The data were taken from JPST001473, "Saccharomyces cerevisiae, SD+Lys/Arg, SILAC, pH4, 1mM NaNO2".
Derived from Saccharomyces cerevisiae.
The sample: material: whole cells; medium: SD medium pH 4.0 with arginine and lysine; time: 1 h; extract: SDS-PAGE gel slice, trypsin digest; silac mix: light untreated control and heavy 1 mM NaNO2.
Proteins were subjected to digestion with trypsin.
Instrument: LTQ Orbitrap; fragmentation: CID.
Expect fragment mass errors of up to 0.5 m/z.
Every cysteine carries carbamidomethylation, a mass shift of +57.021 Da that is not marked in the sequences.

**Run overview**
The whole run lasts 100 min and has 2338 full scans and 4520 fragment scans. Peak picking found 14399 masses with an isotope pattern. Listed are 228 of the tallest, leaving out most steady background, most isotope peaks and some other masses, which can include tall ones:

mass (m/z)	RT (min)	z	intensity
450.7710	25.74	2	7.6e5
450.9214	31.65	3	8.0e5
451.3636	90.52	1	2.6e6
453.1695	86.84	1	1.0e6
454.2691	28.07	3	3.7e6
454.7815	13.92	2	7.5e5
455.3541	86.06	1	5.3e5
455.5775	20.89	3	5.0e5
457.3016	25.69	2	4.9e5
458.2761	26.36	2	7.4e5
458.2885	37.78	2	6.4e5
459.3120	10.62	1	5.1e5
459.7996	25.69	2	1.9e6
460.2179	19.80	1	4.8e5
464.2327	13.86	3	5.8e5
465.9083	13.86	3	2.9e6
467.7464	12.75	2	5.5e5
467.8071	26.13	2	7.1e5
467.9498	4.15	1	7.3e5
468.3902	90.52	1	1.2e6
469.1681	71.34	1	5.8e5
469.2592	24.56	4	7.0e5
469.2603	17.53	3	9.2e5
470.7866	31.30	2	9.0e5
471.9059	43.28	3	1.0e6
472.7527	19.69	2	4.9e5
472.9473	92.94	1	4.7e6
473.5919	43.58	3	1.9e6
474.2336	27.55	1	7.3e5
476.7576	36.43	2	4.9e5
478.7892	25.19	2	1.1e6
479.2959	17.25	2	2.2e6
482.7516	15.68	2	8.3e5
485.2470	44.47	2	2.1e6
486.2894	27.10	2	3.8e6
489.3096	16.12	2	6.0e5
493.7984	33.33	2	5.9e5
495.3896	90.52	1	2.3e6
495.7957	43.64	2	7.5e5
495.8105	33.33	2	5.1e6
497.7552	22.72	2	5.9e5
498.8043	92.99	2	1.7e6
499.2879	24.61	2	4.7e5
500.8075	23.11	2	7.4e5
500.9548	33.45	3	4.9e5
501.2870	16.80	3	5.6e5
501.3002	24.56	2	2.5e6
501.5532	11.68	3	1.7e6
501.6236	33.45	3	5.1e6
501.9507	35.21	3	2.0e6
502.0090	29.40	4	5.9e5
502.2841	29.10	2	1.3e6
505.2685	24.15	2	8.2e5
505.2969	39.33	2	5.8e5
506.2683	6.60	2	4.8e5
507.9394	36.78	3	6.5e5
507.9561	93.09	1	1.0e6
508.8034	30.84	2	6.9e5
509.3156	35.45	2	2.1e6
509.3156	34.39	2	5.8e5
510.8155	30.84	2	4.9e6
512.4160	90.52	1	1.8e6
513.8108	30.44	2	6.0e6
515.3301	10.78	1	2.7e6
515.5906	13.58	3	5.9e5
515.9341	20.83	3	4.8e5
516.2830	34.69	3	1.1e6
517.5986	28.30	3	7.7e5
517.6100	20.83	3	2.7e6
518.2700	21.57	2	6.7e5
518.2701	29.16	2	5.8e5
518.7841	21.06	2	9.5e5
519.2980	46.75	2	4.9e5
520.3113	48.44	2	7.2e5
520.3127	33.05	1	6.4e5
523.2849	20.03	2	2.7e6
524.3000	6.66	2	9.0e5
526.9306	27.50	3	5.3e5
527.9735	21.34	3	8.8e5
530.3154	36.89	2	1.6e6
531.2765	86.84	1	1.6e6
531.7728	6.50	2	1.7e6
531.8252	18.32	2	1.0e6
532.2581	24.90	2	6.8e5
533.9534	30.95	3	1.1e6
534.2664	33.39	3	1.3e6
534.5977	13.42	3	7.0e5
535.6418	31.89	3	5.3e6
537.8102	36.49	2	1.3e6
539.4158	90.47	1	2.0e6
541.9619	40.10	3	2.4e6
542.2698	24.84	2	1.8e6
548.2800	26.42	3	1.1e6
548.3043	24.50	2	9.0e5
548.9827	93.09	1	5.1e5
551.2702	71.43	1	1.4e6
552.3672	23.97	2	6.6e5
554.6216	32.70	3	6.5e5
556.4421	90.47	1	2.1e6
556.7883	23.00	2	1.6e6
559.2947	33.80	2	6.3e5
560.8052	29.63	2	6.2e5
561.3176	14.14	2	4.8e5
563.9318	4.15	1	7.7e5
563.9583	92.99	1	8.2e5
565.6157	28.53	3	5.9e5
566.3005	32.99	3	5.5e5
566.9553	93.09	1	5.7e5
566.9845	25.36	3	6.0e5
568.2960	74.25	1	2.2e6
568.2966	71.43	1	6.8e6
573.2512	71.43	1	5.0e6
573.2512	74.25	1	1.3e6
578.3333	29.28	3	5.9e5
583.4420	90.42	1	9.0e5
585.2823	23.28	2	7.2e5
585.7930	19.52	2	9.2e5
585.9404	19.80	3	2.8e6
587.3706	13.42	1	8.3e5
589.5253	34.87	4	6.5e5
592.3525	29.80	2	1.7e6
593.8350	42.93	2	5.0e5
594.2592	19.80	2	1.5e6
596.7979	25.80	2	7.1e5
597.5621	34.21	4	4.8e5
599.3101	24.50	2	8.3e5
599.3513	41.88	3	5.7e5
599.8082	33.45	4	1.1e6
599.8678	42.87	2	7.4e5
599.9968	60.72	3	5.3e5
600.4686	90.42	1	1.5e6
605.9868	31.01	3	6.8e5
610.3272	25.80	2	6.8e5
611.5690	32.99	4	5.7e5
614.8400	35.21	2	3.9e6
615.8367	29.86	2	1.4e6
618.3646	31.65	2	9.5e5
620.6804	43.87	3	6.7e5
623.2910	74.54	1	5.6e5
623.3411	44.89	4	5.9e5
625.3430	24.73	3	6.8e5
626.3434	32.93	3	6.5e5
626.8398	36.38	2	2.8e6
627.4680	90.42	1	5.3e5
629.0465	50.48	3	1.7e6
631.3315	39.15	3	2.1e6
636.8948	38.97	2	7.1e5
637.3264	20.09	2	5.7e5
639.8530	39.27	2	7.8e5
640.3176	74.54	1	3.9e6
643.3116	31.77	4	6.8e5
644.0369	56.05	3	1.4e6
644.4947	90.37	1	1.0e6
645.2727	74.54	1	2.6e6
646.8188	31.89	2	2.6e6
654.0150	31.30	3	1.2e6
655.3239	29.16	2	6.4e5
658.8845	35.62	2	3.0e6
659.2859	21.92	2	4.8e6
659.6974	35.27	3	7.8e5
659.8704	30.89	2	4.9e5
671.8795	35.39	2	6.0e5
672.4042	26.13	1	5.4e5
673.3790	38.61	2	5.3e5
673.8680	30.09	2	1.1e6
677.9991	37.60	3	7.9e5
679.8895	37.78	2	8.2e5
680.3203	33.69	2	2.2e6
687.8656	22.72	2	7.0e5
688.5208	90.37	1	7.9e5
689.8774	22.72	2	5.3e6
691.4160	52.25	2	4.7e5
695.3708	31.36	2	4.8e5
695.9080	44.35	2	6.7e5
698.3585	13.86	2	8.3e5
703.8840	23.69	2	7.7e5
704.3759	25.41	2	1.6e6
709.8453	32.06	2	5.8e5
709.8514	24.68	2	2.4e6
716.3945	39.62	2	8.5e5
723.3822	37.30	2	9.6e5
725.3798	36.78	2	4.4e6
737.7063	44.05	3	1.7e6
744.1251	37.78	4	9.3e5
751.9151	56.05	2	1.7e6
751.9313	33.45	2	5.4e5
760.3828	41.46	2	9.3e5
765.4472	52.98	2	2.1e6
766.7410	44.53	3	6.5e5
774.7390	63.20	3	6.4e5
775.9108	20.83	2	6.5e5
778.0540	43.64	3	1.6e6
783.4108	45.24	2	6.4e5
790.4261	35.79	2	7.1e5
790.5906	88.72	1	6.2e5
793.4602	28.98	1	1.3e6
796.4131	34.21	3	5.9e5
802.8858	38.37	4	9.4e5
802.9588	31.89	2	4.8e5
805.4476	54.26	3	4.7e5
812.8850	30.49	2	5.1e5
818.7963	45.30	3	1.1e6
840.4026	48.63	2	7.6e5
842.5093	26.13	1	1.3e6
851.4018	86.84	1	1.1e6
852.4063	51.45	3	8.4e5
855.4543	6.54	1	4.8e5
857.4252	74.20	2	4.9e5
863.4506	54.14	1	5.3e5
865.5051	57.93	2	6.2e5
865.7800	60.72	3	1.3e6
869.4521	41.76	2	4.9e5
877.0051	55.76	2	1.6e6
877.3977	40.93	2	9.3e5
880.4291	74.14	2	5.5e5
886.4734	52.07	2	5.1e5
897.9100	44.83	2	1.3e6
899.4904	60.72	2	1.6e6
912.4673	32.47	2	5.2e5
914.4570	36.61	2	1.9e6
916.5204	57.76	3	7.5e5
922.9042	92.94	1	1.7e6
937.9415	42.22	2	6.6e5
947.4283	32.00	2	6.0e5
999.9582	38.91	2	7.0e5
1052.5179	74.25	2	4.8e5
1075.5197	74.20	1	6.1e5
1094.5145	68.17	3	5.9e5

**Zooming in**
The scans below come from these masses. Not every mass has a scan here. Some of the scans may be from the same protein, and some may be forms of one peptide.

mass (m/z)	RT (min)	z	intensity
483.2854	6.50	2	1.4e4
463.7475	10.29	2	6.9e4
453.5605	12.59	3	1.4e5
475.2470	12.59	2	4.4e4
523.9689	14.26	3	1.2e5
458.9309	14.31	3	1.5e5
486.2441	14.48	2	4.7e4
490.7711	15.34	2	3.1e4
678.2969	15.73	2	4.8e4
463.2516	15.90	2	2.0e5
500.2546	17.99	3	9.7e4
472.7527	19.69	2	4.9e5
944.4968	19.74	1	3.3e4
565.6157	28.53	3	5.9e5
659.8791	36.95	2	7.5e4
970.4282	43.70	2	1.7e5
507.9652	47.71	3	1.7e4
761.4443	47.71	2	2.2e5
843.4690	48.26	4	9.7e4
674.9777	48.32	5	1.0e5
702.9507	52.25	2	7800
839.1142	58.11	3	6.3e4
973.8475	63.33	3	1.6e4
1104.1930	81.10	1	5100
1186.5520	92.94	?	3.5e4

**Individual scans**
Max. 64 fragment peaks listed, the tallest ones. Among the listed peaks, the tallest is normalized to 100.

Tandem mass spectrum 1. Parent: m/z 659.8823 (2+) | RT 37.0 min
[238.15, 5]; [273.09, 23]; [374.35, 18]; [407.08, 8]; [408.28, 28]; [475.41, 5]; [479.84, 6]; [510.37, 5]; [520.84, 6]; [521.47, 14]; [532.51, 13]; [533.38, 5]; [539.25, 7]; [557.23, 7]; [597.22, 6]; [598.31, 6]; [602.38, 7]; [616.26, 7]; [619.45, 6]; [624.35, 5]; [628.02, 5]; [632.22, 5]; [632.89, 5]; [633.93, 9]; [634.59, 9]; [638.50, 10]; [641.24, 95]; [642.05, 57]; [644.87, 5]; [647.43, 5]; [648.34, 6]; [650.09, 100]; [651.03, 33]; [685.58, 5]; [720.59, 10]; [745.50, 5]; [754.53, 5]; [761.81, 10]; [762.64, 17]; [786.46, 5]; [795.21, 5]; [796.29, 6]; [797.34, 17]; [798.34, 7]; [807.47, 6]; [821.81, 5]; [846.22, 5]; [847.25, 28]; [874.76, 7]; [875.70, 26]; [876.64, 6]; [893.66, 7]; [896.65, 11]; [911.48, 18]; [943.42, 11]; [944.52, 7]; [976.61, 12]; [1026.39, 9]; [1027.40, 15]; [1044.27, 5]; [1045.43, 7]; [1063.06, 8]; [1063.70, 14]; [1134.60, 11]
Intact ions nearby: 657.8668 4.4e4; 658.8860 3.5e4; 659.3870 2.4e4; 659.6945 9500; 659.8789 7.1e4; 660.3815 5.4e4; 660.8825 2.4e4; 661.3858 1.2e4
Fragment annotation:
408.28	y4
521.47	y5 +L
634.59	y6 +I
762.64	y7 +Q
875.70	y8 +I
976.61	y9 +T
1063.70	y10 +S
532.51	y10(2+)
1134.60	y11 +A
557.23	b6
685.58	b7 +Q
911.48	b9 +IL
745.50	y7-17
238.15	b3-18
539.25	b6-18
893.66	b9-18
876.64	y8 M+1
Candidate: SPASTIQILGAEK[Label:2H(4)]
Match confidence: very strong, 99%
Alternative assignments: -
Protein: Nucleolar protein 58 (NOP58, Q12499)

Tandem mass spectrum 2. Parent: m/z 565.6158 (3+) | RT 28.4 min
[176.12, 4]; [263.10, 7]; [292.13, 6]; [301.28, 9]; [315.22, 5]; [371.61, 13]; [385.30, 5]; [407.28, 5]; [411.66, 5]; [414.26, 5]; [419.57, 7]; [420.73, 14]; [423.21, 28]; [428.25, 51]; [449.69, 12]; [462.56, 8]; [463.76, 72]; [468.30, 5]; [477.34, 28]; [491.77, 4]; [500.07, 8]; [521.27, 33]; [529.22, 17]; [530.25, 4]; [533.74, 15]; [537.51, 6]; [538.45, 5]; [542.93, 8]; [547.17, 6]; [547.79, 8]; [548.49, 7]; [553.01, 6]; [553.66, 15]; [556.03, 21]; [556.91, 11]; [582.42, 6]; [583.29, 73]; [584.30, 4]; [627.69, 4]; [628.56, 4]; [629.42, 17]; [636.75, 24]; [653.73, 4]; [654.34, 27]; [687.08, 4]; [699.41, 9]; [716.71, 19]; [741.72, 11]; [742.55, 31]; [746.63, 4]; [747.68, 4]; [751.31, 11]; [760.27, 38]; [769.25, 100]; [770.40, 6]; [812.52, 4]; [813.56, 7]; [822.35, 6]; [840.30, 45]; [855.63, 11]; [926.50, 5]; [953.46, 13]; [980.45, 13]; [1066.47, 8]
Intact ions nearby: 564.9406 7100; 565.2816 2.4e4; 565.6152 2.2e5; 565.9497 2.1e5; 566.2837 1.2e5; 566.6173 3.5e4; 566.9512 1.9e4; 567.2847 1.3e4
Fragment annotation: none
Candidate: unidentified

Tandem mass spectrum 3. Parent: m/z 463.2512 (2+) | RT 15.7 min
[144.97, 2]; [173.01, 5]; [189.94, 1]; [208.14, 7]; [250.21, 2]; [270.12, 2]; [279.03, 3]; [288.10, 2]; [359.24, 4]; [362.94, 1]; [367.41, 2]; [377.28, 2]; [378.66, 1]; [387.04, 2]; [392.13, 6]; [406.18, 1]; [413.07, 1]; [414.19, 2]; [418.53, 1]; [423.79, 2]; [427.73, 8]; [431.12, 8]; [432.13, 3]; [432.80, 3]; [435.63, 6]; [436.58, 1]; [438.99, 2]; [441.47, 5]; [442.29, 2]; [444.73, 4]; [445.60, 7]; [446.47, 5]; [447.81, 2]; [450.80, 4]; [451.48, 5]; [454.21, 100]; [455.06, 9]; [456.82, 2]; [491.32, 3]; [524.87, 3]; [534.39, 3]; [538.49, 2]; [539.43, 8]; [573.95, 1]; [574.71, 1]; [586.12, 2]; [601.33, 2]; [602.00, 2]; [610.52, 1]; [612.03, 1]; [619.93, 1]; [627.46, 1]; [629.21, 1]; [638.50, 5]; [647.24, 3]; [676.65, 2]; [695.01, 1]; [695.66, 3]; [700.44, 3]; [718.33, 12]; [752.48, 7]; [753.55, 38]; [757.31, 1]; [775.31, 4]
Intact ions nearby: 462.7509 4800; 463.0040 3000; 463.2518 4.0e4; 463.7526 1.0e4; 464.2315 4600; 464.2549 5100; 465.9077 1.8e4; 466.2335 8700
Fragment annotation:
208.14	y2 +GK[Label:2H(4)]
392.13	y4 +LA
539.43	y5 +M[Oxidation]
638.50	y6 +V
753.55	y7 +D
427.73	y8(2+) +T
173.01	b2 +AT
288.10	b3 +D
387.04	b4 +V
534.39	b5 +M[Oxidation]
647.24	b6 +L
718.33	b7 +A
775.31	b8 +G
700.44	b7-18
454.21	precursor-18(2+)
Candidate: ATDVM[Oxidation]LAGK[Label:2H(4)]
Match confidence: very strong, 99%
Alternative assignments: -
Protein: Adenosylhomocysteinase (SAH1, P39954)

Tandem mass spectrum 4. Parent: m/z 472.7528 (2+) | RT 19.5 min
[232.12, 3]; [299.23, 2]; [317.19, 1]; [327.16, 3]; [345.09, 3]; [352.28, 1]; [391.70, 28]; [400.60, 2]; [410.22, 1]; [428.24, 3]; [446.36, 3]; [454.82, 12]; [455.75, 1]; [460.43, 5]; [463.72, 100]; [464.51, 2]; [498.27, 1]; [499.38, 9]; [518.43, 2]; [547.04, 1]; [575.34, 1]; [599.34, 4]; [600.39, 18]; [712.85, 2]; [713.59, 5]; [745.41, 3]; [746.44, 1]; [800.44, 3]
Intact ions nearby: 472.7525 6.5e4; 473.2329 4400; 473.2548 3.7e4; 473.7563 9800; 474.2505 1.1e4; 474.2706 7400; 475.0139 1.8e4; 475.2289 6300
Fragment annotation:
352.28	y3 +NSK[Label:2H(4)]
499.38	y4 +F
600.39	y5 +T
713.59	y6 +L
800.44	y7 +S
232.12	b3 +SGS
345.09	b4 +L
446.36	b5 +T
391.70	y7-18(2+)
327.16	b4-18
428.24	b5-18
463.72	precursor-18(2+)
Candidate: SGSLTFNSK[Label:2H(4)]
Match confidence: very strong, 99%
Alternative assignments: -
Protein: Fatty acid synthase subunit alpha (FAS2, P19097)

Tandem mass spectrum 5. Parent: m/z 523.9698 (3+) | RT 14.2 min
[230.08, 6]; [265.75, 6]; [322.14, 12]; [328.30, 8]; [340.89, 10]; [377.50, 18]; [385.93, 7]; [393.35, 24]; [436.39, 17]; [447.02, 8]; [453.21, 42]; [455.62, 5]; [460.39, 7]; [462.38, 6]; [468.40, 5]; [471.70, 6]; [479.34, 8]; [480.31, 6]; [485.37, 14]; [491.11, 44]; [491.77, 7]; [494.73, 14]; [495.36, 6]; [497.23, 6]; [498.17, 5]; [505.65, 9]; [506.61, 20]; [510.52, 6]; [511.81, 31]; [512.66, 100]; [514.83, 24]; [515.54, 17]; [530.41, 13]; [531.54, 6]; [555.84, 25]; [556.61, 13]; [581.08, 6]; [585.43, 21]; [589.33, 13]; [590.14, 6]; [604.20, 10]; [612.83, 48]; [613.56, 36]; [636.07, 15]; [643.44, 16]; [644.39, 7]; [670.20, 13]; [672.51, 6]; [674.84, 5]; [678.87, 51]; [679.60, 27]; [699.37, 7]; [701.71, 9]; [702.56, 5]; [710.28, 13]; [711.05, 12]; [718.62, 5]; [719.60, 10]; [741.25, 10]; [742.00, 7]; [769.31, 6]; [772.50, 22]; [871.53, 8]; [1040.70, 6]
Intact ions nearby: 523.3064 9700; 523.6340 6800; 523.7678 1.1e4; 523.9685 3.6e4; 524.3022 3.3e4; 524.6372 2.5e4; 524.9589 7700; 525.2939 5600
Fragment annotation:
393.35	y4
530.41	y5 +H
265.75	y5(2+)
643.44	y6 +L
772.50	y7 +E
871.53	y8 +V
436.39	y8(2+)
555.84	y11(2+) +APA
612.83	y12(2+) +N
678.87	y13(2+) +K[Label:2H(4)]
453.21	y13(3+)
491.11	y14(3+) +N
460.39	b4
699.37	b7 +APA
1040.70	b10 +VEL
589.33	b11(2+) +H
710.28	b14(2+) +GNA
670.20	y13-18(2+)
328.30	b3-18
701.71	b14-18(2+)
644.39	y6 M+1
Candidate: VNK[Label:2H(4)]NAPAVELHGNAK[Label:2H(4)]
Match confidence: very strong, 99%
Alternative assignments: -
Protein: Fatty acid synthase subunit alpha (FAS2, P19097)

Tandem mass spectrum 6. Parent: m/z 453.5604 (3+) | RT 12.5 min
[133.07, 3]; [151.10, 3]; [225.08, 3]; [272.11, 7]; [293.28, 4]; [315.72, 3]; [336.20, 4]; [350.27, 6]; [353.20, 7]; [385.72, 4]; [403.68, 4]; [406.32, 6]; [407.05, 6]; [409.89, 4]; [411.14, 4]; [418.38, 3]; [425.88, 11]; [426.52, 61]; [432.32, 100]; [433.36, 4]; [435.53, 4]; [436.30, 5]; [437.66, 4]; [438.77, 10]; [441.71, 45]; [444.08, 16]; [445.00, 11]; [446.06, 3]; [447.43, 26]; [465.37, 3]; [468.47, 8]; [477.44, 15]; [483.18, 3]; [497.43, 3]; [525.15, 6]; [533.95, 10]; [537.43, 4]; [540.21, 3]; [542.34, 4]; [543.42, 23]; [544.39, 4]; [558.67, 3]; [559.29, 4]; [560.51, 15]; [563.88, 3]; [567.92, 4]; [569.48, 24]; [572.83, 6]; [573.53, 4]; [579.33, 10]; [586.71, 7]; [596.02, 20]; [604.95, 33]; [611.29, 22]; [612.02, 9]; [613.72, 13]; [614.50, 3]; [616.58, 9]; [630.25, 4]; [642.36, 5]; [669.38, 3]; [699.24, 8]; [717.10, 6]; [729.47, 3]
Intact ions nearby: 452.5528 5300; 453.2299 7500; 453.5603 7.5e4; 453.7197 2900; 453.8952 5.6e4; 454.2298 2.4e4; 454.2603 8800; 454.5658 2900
Fragment annotation:
151.10	y1 +K[Label:2H(4)]
293.28	y3 +AA
406.32	y4 +I
543.42	y5 +H
642.36	y6 +V
729.47	y7 +S
438.77	y8(2+) +M[Oxidation]
567.92	y10(2+) +EE
611.29	y11(2+) +S
225.08	b2 +HS
483.18	b4 +EE
630.25	b5 +M[Oxidation]
477.44	b8(2+) +SVH
533.95	b9(2+) +I
569.48	b10(2+) +A
604.95	b11(2+) +A
699.24	b6-18
560.51	b10-18(2+)
596.02	b11-18(2+)
544.39	y5 M+1
Candidate: HSEEM[Oxidation]SVHIAAK[Label:2H(4)]
Match confidence: very strong, 99%
Alternative assignments: -
Protein: Multifunctional protein URA2 (URA2, P07259)

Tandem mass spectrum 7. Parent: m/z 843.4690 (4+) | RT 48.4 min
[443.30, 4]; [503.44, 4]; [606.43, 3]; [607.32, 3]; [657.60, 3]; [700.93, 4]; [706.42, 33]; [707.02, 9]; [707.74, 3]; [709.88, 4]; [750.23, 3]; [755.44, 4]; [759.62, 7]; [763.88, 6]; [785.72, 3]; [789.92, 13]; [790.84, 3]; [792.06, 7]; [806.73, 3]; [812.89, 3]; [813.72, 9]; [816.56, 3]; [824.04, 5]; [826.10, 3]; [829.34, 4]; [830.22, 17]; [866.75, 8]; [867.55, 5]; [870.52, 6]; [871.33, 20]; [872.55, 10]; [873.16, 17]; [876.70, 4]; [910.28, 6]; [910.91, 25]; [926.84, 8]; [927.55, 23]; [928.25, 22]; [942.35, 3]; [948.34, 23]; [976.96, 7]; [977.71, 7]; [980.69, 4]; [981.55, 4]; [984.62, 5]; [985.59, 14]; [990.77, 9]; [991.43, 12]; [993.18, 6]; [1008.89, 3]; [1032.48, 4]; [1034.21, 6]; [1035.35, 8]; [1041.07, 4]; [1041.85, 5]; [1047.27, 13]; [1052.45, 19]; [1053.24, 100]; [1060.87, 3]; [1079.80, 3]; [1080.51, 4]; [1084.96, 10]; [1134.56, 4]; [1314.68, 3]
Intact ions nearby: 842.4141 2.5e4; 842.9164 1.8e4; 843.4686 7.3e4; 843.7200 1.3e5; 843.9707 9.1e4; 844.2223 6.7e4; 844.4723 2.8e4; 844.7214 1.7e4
Fragment annotation:
503.44	y5
706.42	y7 +AK[Label:2H(4)]
1052.45	y10 +K[Label:2H(4)]DV
1314.68	y12 +VY
813.72	y15(2+) +VDP
871.33	y16(2+) +D
927.55	y17(2+) +L
1041.07	y19(2+) +QV
830.22	y22(3+) +NCK[Label:2H(4)]
910.91	y24(3+) +IE
948.34	y25(3+) +L
1053.24	y28(3+) +GEQ
755.44	b7
873.16	y23(3+) or b15(2+)
Candidate: TLGEQLIENCK[Label:2H(4)]QVLDVDPVYK[Label:2H(4)]DVAK[Label:2H(4)]PTGPK[Label:2H(4)]
Match confidence: very strong, 99%
Alternative assignments: -
Protein: Fatty acid synthase subunit alpha (FAS2, P19097)

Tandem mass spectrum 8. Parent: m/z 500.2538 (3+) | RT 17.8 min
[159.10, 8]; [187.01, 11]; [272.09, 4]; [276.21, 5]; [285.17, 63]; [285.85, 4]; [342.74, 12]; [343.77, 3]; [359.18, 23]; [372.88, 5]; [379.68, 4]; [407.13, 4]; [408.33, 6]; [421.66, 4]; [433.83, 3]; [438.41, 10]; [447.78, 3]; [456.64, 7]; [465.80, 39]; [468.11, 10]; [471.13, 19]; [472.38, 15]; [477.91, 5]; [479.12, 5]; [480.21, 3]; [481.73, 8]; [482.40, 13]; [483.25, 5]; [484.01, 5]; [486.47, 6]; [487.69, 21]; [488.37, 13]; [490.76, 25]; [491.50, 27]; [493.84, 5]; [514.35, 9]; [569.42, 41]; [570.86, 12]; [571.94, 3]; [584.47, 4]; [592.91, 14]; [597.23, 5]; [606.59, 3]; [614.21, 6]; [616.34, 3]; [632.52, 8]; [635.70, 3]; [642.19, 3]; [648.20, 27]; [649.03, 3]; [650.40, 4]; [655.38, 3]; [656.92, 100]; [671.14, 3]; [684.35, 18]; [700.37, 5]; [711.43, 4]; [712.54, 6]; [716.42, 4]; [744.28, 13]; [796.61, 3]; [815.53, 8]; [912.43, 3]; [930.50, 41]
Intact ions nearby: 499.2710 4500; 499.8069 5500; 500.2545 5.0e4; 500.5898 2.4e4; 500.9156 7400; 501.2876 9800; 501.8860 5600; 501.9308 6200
Fragment annotation:
272.09	y2 +PR
359.18	y3 +S
472.38	y4 +L
569.42	y5 +P
285.17	y5(2+)
684.35	y6 +D
342.74	y6(2+)
592.91	y10(2+)
656.92	y11(2+) +Q
438.41	y11(3+)
187.01	b2 +SV
815.53	b7
408.33	b7(2+)
930.50	b8 +D
465.80	b8(2+)
514.35	b9(2+) +P
570.86	b10(2+) +L
159.10	a2
Candidate: SVQKQDEDPLSPR
Match confidence: very strong, 99%
Alternative assignments: -
Protein: Protein HBT1 (HBT1, Q07653)

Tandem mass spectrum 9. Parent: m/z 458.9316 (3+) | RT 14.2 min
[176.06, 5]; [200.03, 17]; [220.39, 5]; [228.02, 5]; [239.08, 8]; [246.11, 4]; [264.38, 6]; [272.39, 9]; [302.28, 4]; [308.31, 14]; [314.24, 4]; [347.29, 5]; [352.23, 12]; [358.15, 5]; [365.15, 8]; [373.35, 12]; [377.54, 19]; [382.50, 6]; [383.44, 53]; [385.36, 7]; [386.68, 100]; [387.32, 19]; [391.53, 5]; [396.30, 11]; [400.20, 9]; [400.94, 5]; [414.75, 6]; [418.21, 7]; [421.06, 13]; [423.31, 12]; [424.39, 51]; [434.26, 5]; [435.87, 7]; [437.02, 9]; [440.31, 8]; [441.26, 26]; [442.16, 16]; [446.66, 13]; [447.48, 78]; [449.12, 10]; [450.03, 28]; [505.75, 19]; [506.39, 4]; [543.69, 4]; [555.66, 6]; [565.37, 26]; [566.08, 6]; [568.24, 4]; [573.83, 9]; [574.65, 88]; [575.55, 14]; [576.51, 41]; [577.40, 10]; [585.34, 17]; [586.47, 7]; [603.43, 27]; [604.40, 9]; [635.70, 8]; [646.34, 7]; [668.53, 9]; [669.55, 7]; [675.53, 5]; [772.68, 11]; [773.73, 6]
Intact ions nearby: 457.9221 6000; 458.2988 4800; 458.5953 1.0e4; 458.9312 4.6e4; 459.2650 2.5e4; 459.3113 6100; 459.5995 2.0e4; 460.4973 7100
Fragment annotation:
576.51	y6
675.53	y7 +V
772.68	y8 +P
386.68	y8(2+)
574.65	y11(2+) +HTH
383.44	y11(3+)
603.43	b5
435.87	b8(2+) +PVA
220.39	y2-18
585.34	b5-18
577.40	y6 M+1
604.40	b5 M+1
773.73	y8 M+1
Candidate: NLHTHPVAAPVSK[Label:2H(4)]
Match confidence: very strong, 99%
Alternative assignments: -
Protein: Dolichyl-phosphate-mannose--protein mannosyltransferase 2 (PMT2, P31382)

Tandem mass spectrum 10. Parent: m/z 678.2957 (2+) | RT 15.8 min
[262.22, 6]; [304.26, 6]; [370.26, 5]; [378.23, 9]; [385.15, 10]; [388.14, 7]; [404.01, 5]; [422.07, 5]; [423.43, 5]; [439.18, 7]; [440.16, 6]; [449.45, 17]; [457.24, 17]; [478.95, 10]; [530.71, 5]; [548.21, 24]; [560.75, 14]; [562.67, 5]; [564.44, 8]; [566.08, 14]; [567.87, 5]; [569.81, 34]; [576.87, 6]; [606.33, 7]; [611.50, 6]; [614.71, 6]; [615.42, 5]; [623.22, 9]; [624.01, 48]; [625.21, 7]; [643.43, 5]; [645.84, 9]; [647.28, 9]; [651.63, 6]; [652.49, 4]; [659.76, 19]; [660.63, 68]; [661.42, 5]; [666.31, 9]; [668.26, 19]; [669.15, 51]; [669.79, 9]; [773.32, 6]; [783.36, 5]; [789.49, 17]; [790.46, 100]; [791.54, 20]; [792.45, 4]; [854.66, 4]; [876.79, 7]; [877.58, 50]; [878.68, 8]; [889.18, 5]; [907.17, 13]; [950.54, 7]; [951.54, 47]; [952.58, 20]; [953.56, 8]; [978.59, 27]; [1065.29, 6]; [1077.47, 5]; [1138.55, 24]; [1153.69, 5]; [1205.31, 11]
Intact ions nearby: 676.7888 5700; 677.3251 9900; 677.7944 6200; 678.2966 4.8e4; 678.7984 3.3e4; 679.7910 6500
Fragment annotation:
449.45	y4
564.44	y5 +D
790.46	y7 +PE
877.58	y8 +S
978.59	y9 +T
1138.55	y10 +C
569.81	y10(2+)
378.23	b3 +GCC
478.95	b4 +T
566.08	b5 +S
907.17	b8 +PED
1077.47	b10 +GL
1205.31	b11 +Q
262.22	y2-17
773.32	y7-17
560.75	y10-18(2+)
548.21	b5-18
889.18	b8-18
669.15	precursor-18(2+)
791.54	y7 M+1
878.68	y8 M+1
Candidate: GCCTSPEDGLQK[Label:2H(4)]
Match confidence: very strong, 99%
Alternative assignments: -
Protein: Acetyl-CoA carboxylase (ACC1, Q00955)

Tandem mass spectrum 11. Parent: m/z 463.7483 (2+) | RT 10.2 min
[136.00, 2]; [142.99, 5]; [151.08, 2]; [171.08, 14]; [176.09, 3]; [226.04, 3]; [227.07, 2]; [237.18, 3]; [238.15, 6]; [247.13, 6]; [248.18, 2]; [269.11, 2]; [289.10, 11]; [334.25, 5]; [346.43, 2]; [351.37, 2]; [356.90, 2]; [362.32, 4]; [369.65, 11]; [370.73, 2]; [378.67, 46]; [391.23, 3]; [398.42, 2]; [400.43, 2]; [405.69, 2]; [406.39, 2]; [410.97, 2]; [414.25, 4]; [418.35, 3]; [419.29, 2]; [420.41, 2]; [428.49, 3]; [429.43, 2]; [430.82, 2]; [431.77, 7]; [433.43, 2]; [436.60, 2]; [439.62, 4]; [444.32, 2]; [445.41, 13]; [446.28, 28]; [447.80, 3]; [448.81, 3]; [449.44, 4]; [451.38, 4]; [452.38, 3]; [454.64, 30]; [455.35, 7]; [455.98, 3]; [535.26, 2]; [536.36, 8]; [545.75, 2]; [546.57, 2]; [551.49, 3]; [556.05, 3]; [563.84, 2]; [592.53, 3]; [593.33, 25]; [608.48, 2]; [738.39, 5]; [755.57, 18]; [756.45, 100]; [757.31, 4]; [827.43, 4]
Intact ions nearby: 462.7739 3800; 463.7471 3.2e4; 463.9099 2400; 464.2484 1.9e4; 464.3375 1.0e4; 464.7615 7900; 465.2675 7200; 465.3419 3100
Fragment annotation:
362.32	y3 +NPK[Label:2H(4)]
449.44	y4 +S
536.36	y5 +S
593.33	y6 +G
756.45	y7 +Y
378.67	y7(2+)
827.43	y8 +A
414.25	y8(2+)
171.08	b2 +VA
334.25	b3 +Y
391.23	b4 +G
738.39	y7-18
369.65	y7-18(2+)
454.64	precursor-18(2+)
757.31	y7 M+1
Candidate: VAYGSSNPK[Label:2H(4)]
Match confidence: very strong, 99%
Alternative assignments: -
Protein: Acetyl-CoA carboxylase (ACC1, Q00955)

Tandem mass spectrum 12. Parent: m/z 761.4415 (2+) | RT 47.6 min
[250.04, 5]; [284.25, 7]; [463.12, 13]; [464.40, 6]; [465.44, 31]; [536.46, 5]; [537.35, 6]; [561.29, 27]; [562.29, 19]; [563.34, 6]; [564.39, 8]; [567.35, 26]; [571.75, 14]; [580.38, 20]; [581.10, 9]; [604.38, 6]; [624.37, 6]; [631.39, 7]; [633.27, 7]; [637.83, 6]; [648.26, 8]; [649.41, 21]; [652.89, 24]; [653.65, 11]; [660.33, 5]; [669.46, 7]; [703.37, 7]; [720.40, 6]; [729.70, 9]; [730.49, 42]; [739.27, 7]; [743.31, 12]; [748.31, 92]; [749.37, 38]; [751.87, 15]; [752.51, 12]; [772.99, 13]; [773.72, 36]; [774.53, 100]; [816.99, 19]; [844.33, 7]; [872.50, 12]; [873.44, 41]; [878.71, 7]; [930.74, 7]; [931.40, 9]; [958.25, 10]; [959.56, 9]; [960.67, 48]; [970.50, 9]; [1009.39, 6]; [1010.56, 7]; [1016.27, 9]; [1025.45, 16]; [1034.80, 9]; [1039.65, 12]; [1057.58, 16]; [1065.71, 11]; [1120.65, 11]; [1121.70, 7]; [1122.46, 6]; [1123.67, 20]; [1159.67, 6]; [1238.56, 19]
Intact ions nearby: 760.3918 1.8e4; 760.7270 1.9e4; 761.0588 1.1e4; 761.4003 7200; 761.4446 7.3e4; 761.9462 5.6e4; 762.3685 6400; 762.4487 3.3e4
Fragment annotation:
250.04	y2 +VK[Label:2H(4)]
465.44	y4 +TN
564.39	y5 +V
774.53	y7 +PL
873.44	y8 +V
960.67	y9 +S
1123.67	y10 +Y
1238.56	y11 +D
669.46	y12(2+) +V
284.25	b3 +LAV
649.41	b6 +DYS
748.31	b7 +V
1057.58	b10 +PLV
631.39	b6-18
730.49	b7-18
1039.65	b10-18
720.40	a7
752.51	precursor-18(2+)
749.37	b7 M+1
Candidate: LAVDYSVPLVTNVK[Label:2H(4)]
Match confidence: very strong, 99%
Alternative assignments: -
Protein: Multifunctional protein URA2 (URA2, P07259)

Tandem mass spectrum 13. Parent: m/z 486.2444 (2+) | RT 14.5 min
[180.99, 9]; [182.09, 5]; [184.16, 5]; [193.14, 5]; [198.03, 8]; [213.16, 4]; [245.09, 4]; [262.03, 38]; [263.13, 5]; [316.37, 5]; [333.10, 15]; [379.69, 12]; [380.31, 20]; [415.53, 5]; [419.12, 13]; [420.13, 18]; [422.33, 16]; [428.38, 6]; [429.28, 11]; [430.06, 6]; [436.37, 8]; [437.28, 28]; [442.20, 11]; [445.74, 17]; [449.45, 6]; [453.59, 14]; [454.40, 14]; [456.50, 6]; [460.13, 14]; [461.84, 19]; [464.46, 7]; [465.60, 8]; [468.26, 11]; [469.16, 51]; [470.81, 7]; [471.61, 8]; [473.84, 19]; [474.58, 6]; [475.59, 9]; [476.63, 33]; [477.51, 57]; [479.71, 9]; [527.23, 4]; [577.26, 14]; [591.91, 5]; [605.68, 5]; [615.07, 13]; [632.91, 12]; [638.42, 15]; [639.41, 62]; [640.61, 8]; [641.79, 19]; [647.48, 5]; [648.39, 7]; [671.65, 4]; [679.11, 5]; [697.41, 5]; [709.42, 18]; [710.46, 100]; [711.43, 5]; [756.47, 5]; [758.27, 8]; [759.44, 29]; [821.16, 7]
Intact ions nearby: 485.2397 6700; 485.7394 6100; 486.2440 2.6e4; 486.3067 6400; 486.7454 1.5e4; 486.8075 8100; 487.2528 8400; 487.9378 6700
Fragment annotation:
639.41	y5
710.46	y6 +A
429.28	y7(2+) +M[Oxidation]
262.03	b2 +NM[Oxidation]
333.10	b3 +A
245.09	b2-17
477.51	precursor-18(2+)
640.61	y5 M+1
711.43	y6 M+1
Candidate: NM[Oxidation]APEYVK[Label:2H(4)]
Match confidence: very strong, 99%
Alternative assignments: -
Protein: Protein disulfide-isomerase (PDI1, P17967)

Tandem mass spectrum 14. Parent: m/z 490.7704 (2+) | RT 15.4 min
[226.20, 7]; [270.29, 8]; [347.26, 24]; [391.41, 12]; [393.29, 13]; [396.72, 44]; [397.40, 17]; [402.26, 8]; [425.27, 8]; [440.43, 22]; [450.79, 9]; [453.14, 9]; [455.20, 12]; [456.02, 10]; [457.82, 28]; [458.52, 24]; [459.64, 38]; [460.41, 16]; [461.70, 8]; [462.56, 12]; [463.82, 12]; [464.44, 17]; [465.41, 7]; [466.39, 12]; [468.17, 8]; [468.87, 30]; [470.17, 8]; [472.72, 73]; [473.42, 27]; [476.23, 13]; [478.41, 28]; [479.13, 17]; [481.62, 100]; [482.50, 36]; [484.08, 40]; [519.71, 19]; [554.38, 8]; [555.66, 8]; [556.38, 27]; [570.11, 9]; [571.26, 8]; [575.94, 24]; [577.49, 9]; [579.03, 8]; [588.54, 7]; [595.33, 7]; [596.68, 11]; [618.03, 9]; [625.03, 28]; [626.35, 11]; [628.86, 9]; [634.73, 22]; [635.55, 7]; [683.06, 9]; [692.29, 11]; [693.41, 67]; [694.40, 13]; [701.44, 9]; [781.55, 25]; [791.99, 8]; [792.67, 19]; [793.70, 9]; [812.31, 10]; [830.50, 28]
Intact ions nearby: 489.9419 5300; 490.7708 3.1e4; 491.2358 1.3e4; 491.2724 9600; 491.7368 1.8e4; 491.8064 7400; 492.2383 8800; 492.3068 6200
Fragment annotation:
393.29	y3 +LEK[Label:2H(4)]
556.38	y4 +Y
693.41	y5 +H
347.26	y5(2+)
792.67	y6 +V
396.72	y6(2+)
440.43	y7(2+) +S
425.27	b4
588.54	b5 +Y
701.44	b6 +L
830.50	b7 +E
270.29	b3-18
481.62	precursor-18(2+)
694.40	y5 M+1
793.70	y6 M+1
Candidate: TSVHYLEK[Label:2H(4)]
Match confidence: very strong, 99%
Alternative assignments: -
Protein: Importin subunit beta-4 (KAP123, P40069)

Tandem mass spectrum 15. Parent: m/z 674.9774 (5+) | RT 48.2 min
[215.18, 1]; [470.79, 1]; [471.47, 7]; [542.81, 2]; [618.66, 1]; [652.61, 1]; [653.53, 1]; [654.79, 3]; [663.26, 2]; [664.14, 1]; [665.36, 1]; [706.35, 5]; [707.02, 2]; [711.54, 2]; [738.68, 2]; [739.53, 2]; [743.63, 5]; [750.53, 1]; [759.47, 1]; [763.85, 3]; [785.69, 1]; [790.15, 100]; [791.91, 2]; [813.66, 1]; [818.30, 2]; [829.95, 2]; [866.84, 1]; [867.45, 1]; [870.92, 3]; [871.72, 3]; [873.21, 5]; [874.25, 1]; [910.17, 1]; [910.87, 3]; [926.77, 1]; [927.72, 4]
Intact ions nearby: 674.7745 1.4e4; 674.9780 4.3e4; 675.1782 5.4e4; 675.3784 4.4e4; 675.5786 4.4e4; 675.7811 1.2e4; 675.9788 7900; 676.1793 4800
The same neutral mass as scan 7, at another charge and at about the same time. Shared peaks include scan 7's y16(2+), y17(2+) and y22(3+).
Fragment annotation:
542.81	y15(3+)
870.92	y16(2+) +D
927.72	y17(2+) +L
829.95	y22(3+)
Candidate: TLGEQLIENCK[Label:2H(4)]QVLDVDPVYK[Label:2H(4)]DVAK[Label:2H(4)]PTGPK[Label:2H(4)]
Match confidence: strong, 90%
Alternative assignments: -
Protein: Fatty acid synthase subunit alpha (FAS2, P19097)

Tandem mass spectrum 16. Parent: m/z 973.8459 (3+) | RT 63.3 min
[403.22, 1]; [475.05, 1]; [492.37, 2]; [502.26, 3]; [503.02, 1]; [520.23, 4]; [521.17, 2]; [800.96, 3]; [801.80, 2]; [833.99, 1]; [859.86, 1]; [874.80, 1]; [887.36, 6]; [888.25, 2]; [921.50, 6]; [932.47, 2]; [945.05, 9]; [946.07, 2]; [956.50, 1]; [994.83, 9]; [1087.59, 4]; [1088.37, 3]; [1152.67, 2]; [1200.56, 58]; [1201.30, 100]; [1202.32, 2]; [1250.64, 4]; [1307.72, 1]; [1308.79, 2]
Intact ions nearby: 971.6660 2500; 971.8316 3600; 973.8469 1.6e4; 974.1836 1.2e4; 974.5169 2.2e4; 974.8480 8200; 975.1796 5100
Fragment annotation:
887.36	y16(2+)
994.83	y18(2+) +VD
1087.59	y19(2+) +W
1200.56	y21(2+) +PE
800.96	y21(3+)
1250.64	y22(2+) +V
921.50	y24(3+) +FD
520.23	b5
932.47	b8 +PEW
502.26	b5-18
492.37	a5
945.05	y17(2+) or y25(3+)
521.17	b5 M+1
Candidate: SAFDVPEWVDPNVQNLVSK[Label:2H(4)]VSINEPK[Label:2H(4)]
Match confidence: strong, 90%
Alternative assignments: -
Protein: Multifunctional protein URA2 (URA2, P07259)

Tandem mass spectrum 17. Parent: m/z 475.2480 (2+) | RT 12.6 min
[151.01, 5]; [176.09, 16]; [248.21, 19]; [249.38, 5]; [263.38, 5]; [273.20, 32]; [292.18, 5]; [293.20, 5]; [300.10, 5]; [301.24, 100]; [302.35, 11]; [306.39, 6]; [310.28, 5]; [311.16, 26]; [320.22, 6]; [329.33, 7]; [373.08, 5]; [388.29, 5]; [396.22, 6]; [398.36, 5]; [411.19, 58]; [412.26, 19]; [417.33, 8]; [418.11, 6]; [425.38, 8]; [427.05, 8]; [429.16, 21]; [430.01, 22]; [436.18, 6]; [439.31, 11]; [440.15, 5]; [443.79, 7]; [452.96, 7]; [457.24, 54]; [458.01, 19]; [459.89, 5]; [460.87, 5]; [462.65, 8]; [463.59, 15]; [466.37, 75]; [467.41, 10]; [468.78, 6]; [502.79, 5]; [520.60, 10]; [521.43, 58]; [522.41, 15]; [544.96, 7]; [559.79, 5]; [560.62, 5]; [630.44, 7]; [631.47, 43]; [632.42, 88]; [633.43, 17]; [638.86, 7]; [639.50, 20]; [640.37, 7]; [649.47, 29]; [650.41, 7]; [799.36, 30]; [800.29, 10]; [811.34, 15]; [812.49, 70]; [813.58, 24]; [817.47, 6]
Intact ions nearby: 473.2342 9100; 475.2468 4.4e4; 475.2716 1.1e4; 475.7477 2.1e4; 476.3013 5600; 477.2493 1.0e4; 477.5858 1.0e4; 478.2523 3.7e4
Fragment annotation:
311.16	y2 +CK[Label:2H(4)]
521.43	y4 +PL
649.47	y5 +Q
812.49	y6 +Y
301.24	b2 +HY
429.16	b3 +Q
639.50	b5 +PL
799.36	b6 +C
293.20	y2-18
411.19	b3-18
273.20	a2
466.37	precursor-18(2+)
522.41	y4 M+1
640.37	b5 M+1
650.41	y5 M+1
800.29	b6 M+1
813.58	y6 M+1
Candidate: HYQPLCK[Label:2H(4)]
Match confidence: very strong, 99%
Alternative assignments: -
Protein: Acetyl-CoA carboxylase (ACC1, Q00955)

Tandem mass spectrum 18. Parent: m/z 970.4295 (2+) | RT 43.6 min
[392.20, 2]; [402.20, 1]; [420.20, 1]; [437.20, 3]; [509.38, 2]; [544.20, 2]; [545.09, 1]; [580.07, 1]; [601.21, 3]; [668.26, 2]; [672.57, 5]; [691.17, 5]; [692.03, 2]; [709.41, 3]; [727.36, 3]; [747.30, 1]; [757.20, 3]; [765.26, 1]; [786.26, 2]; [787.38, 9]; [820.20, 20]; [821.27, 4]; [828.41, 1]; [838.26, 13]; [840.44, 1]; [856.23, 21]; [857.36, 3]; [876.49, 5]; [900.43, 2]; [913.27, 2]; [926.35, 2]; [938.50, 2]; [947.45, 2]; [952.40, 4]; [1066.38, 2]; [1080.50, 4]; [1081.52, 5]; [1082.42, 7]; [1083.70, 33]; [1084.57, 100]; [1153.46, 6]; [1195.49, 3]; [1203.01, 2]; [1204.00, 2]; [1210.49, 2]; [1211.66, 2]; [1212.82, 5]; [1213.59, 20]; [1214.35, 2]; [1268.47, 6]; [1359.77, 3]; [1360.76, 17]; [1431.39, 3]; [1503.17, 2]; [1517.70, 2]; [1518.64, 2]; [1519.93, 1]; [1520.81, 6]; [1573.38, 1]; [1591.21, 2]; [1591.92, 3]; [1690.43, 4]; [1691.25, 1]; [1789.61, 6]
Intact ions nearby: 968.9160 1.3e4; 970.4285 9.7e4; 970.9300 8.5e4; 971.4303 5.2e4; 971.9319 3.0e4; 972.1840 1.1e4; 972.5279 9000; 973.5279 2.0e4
Fragment annotation:
509.38	y4
787.38	y6 +DY
900.43	y7 +L
1084.57	y9 +PS
1213.59	y10 +E
1360.76	y11 +F
1520.81	y12 +C
1591.92	y13 +A
876.49	y14(2+) +C
727.36	b6
856.23	b7 +E
1153.46	b10 +PSL
1268.47	b11 +D
1431.39	b12 +Y
1789.61	b15 +CVV
1195.49	y10-18
709.41	b6-18
838.26	b7-18
392.20	a4
857.36	b7 M+1
Candidate: STCACFEPSLDYCVVK[Label:2H(4)]
Match confidence: very strong, 99%
Alternative assignments: -
Protein: Multifunctional protein URA2 (URA2, P07259)

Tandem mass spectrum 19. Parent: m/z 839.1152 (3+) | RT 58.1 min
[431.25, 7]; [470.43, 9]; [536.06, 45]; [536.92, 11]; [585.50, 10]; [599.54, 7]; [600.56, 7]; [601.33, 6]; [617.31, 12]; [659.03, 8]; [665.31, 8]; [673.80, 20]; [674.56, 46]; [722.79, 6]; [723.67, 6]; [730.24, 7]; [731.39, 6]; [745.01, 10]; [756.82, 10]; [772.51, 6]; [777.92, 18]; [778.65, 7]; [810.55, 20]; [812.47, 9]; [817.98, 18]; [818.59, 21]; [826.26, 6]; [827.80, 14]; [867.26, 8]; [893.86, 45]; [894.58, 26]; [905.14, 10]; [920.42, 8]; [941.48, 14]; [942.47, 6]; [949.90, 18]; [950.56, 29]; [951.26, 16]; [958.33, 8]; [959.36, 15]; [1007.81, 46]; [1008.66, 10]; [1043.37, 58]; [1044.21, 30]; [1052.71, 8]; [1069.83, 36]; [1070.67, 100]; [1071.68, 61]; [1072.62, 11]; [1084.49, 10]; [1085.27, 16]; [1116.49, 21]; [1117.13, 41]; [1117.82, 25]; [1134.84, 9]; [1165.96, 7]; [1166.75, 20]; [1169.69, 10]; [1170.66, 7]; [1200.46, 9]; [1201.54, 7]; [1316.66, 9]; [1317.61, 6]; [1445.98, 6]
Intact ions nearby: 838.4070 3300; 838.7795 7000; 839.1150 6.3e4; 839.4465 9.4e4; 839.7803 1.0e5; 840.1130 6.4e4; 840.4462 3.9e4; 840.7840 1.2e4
Fragment annotation:
470.43	y4
1070.67	y9
1169.69	y10 +V
585.50	y10(2+)
1316.66	y11 +F
659.03	y11(2+)
722.79	y12(2+) +Q
893.86	y16(2+)
1007.81	y18(2+) +DL
1043.37	y19(2+) +A
1116.49	y20(2+) +M[Oxidation]
745.01	y20(3+)
1165.96	y21(2+) +V
777.92	y21(3+)
431.25	b4
617.31	b6 +AD
730.24	b7 +L
958.33	b10 +NGG
673.80	b13(2+) +LQF
959.36	b18(2+)
1052.71	y9-18
536.06	y9(2+) or b11(2+)
949.90	y17(2+) or b18-18(2+)
1071.68	y9 M+1
1170.66	y10 M+1
1317.61	y11 M+1
Candidate: SPVM[Oxidation]ADLNGGLQFVPELK[Label:2H(4)]EFTAK[Label:2H(4)]
Match confidence: very strong, 99%
Alternative assignments: -
Protein: Fatty acid synthase subunit alpha (FAS2, P19097)

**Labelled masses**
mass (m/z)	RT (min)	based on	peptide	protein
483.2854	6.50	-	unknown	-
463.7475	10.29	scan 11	VAYGSSNPK[Label:2H(4)]	ACC1
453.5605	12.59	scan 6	HSEEM[Oxidation]SVHIAAK[Label:2H(4)]	URA2
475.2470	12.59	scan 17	HYQPLCK[Label:2H(4)]	ACC1
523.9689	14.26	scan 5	VNK[Label:2H(4)]NAPAVELHGNAK[Label:2H(4)]	FAS2
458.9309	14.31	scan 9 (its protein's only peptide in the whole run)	NLHTHPVAAPVSK[Label:2H(4)]	PMT2 (rests on one peptide)
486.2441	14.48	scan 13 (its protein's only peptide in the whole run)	NM[Oxidation]APEYVK[Label:2H(4)]	PDI1 (rests on one peptide)
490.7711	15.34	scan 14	TSVHYLEK[Label:2H(4)]	KAP123
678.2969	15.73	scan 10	GCCTSPEDGLQK[Label:2H(4)]	ACC1
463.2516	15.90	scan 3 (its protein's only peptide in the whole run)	ATDVM[Oxidation]LAGK[Label:2H(4)]	SAH1 (rests on one peptide)
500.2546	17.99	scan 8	SVQKQDEDPLSPR	HBT1
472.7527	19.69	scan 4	SGSLTFNSK[Label:2H(4)]	FAS2
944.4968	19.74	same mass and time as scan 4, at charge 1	SGSLTFNSK[Label:2H(4)]	FAS2
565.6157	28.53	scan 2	unknown	-
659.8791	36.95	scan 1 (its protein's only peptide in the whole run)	SPASTIQILGAEK[Label:2H(4)]	NOP58 (rests on one peptide)
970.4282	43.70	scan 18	STCACFEPSLDYCVVK[Label:2H(4)]	URA2
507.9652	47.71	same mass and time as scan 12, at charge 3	LAVDYSVPLVTNVK[Label:2H(4)]	URA2
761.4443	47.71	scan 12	LAVDYSVPLVTNVK[Label:2H(4)]	URA2
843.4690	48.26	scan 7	TLGEQLIENCK[Label:2H(4)]QVLDVDPVYK[Label:2H(4)]DVAK[Label:2H(4)]PTGPK[Label:2H(4)]	FAS2
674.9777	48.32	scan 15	TLGEQLIENCK[Label:2H(4)]QVLDVDPVYK[Label:2H(4)]DVAK[Label:2H(4)]PTGPK[Label:2H(4)]	FAS2
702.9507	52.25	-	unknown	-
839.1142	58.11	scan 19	SPVM[Oxidation]ADLNGGLQFVPELK[Label:2H(4)]EFTAK[Label:2H(4)]	FAS2
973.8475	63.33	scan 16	SAFDVPEWVDPNVQNLVSK[Label:2H(4)]VSINEPK[Label:2H(4)]	URA2
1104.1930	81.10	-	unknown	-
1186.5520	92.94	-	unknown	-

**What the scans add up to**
- Scans 4, 5, 7, 15 and 19: 4 peptides of Fatty acid synthase subunit alpha (FAS2, P19097). These scans cover residues 471-500, 920-942, 1728-1736 and 1842-1856 of its 1887 residues.
- Scans 6, 12, 16 and 18: 4 peptides of Multifunctional protein URA2 (URA2, P07259). These scans cover residues 180-205, 768-783, 1463-1476 and 2012-2023 of its 2214 residues.
- Scans 10, 11 and 17: 3 peptides of Acetyl-CoA carboxylase (ACC1, Q00955). These scans cover residues 230-241, 988-994 and 1055-1063 of its 2233 residues.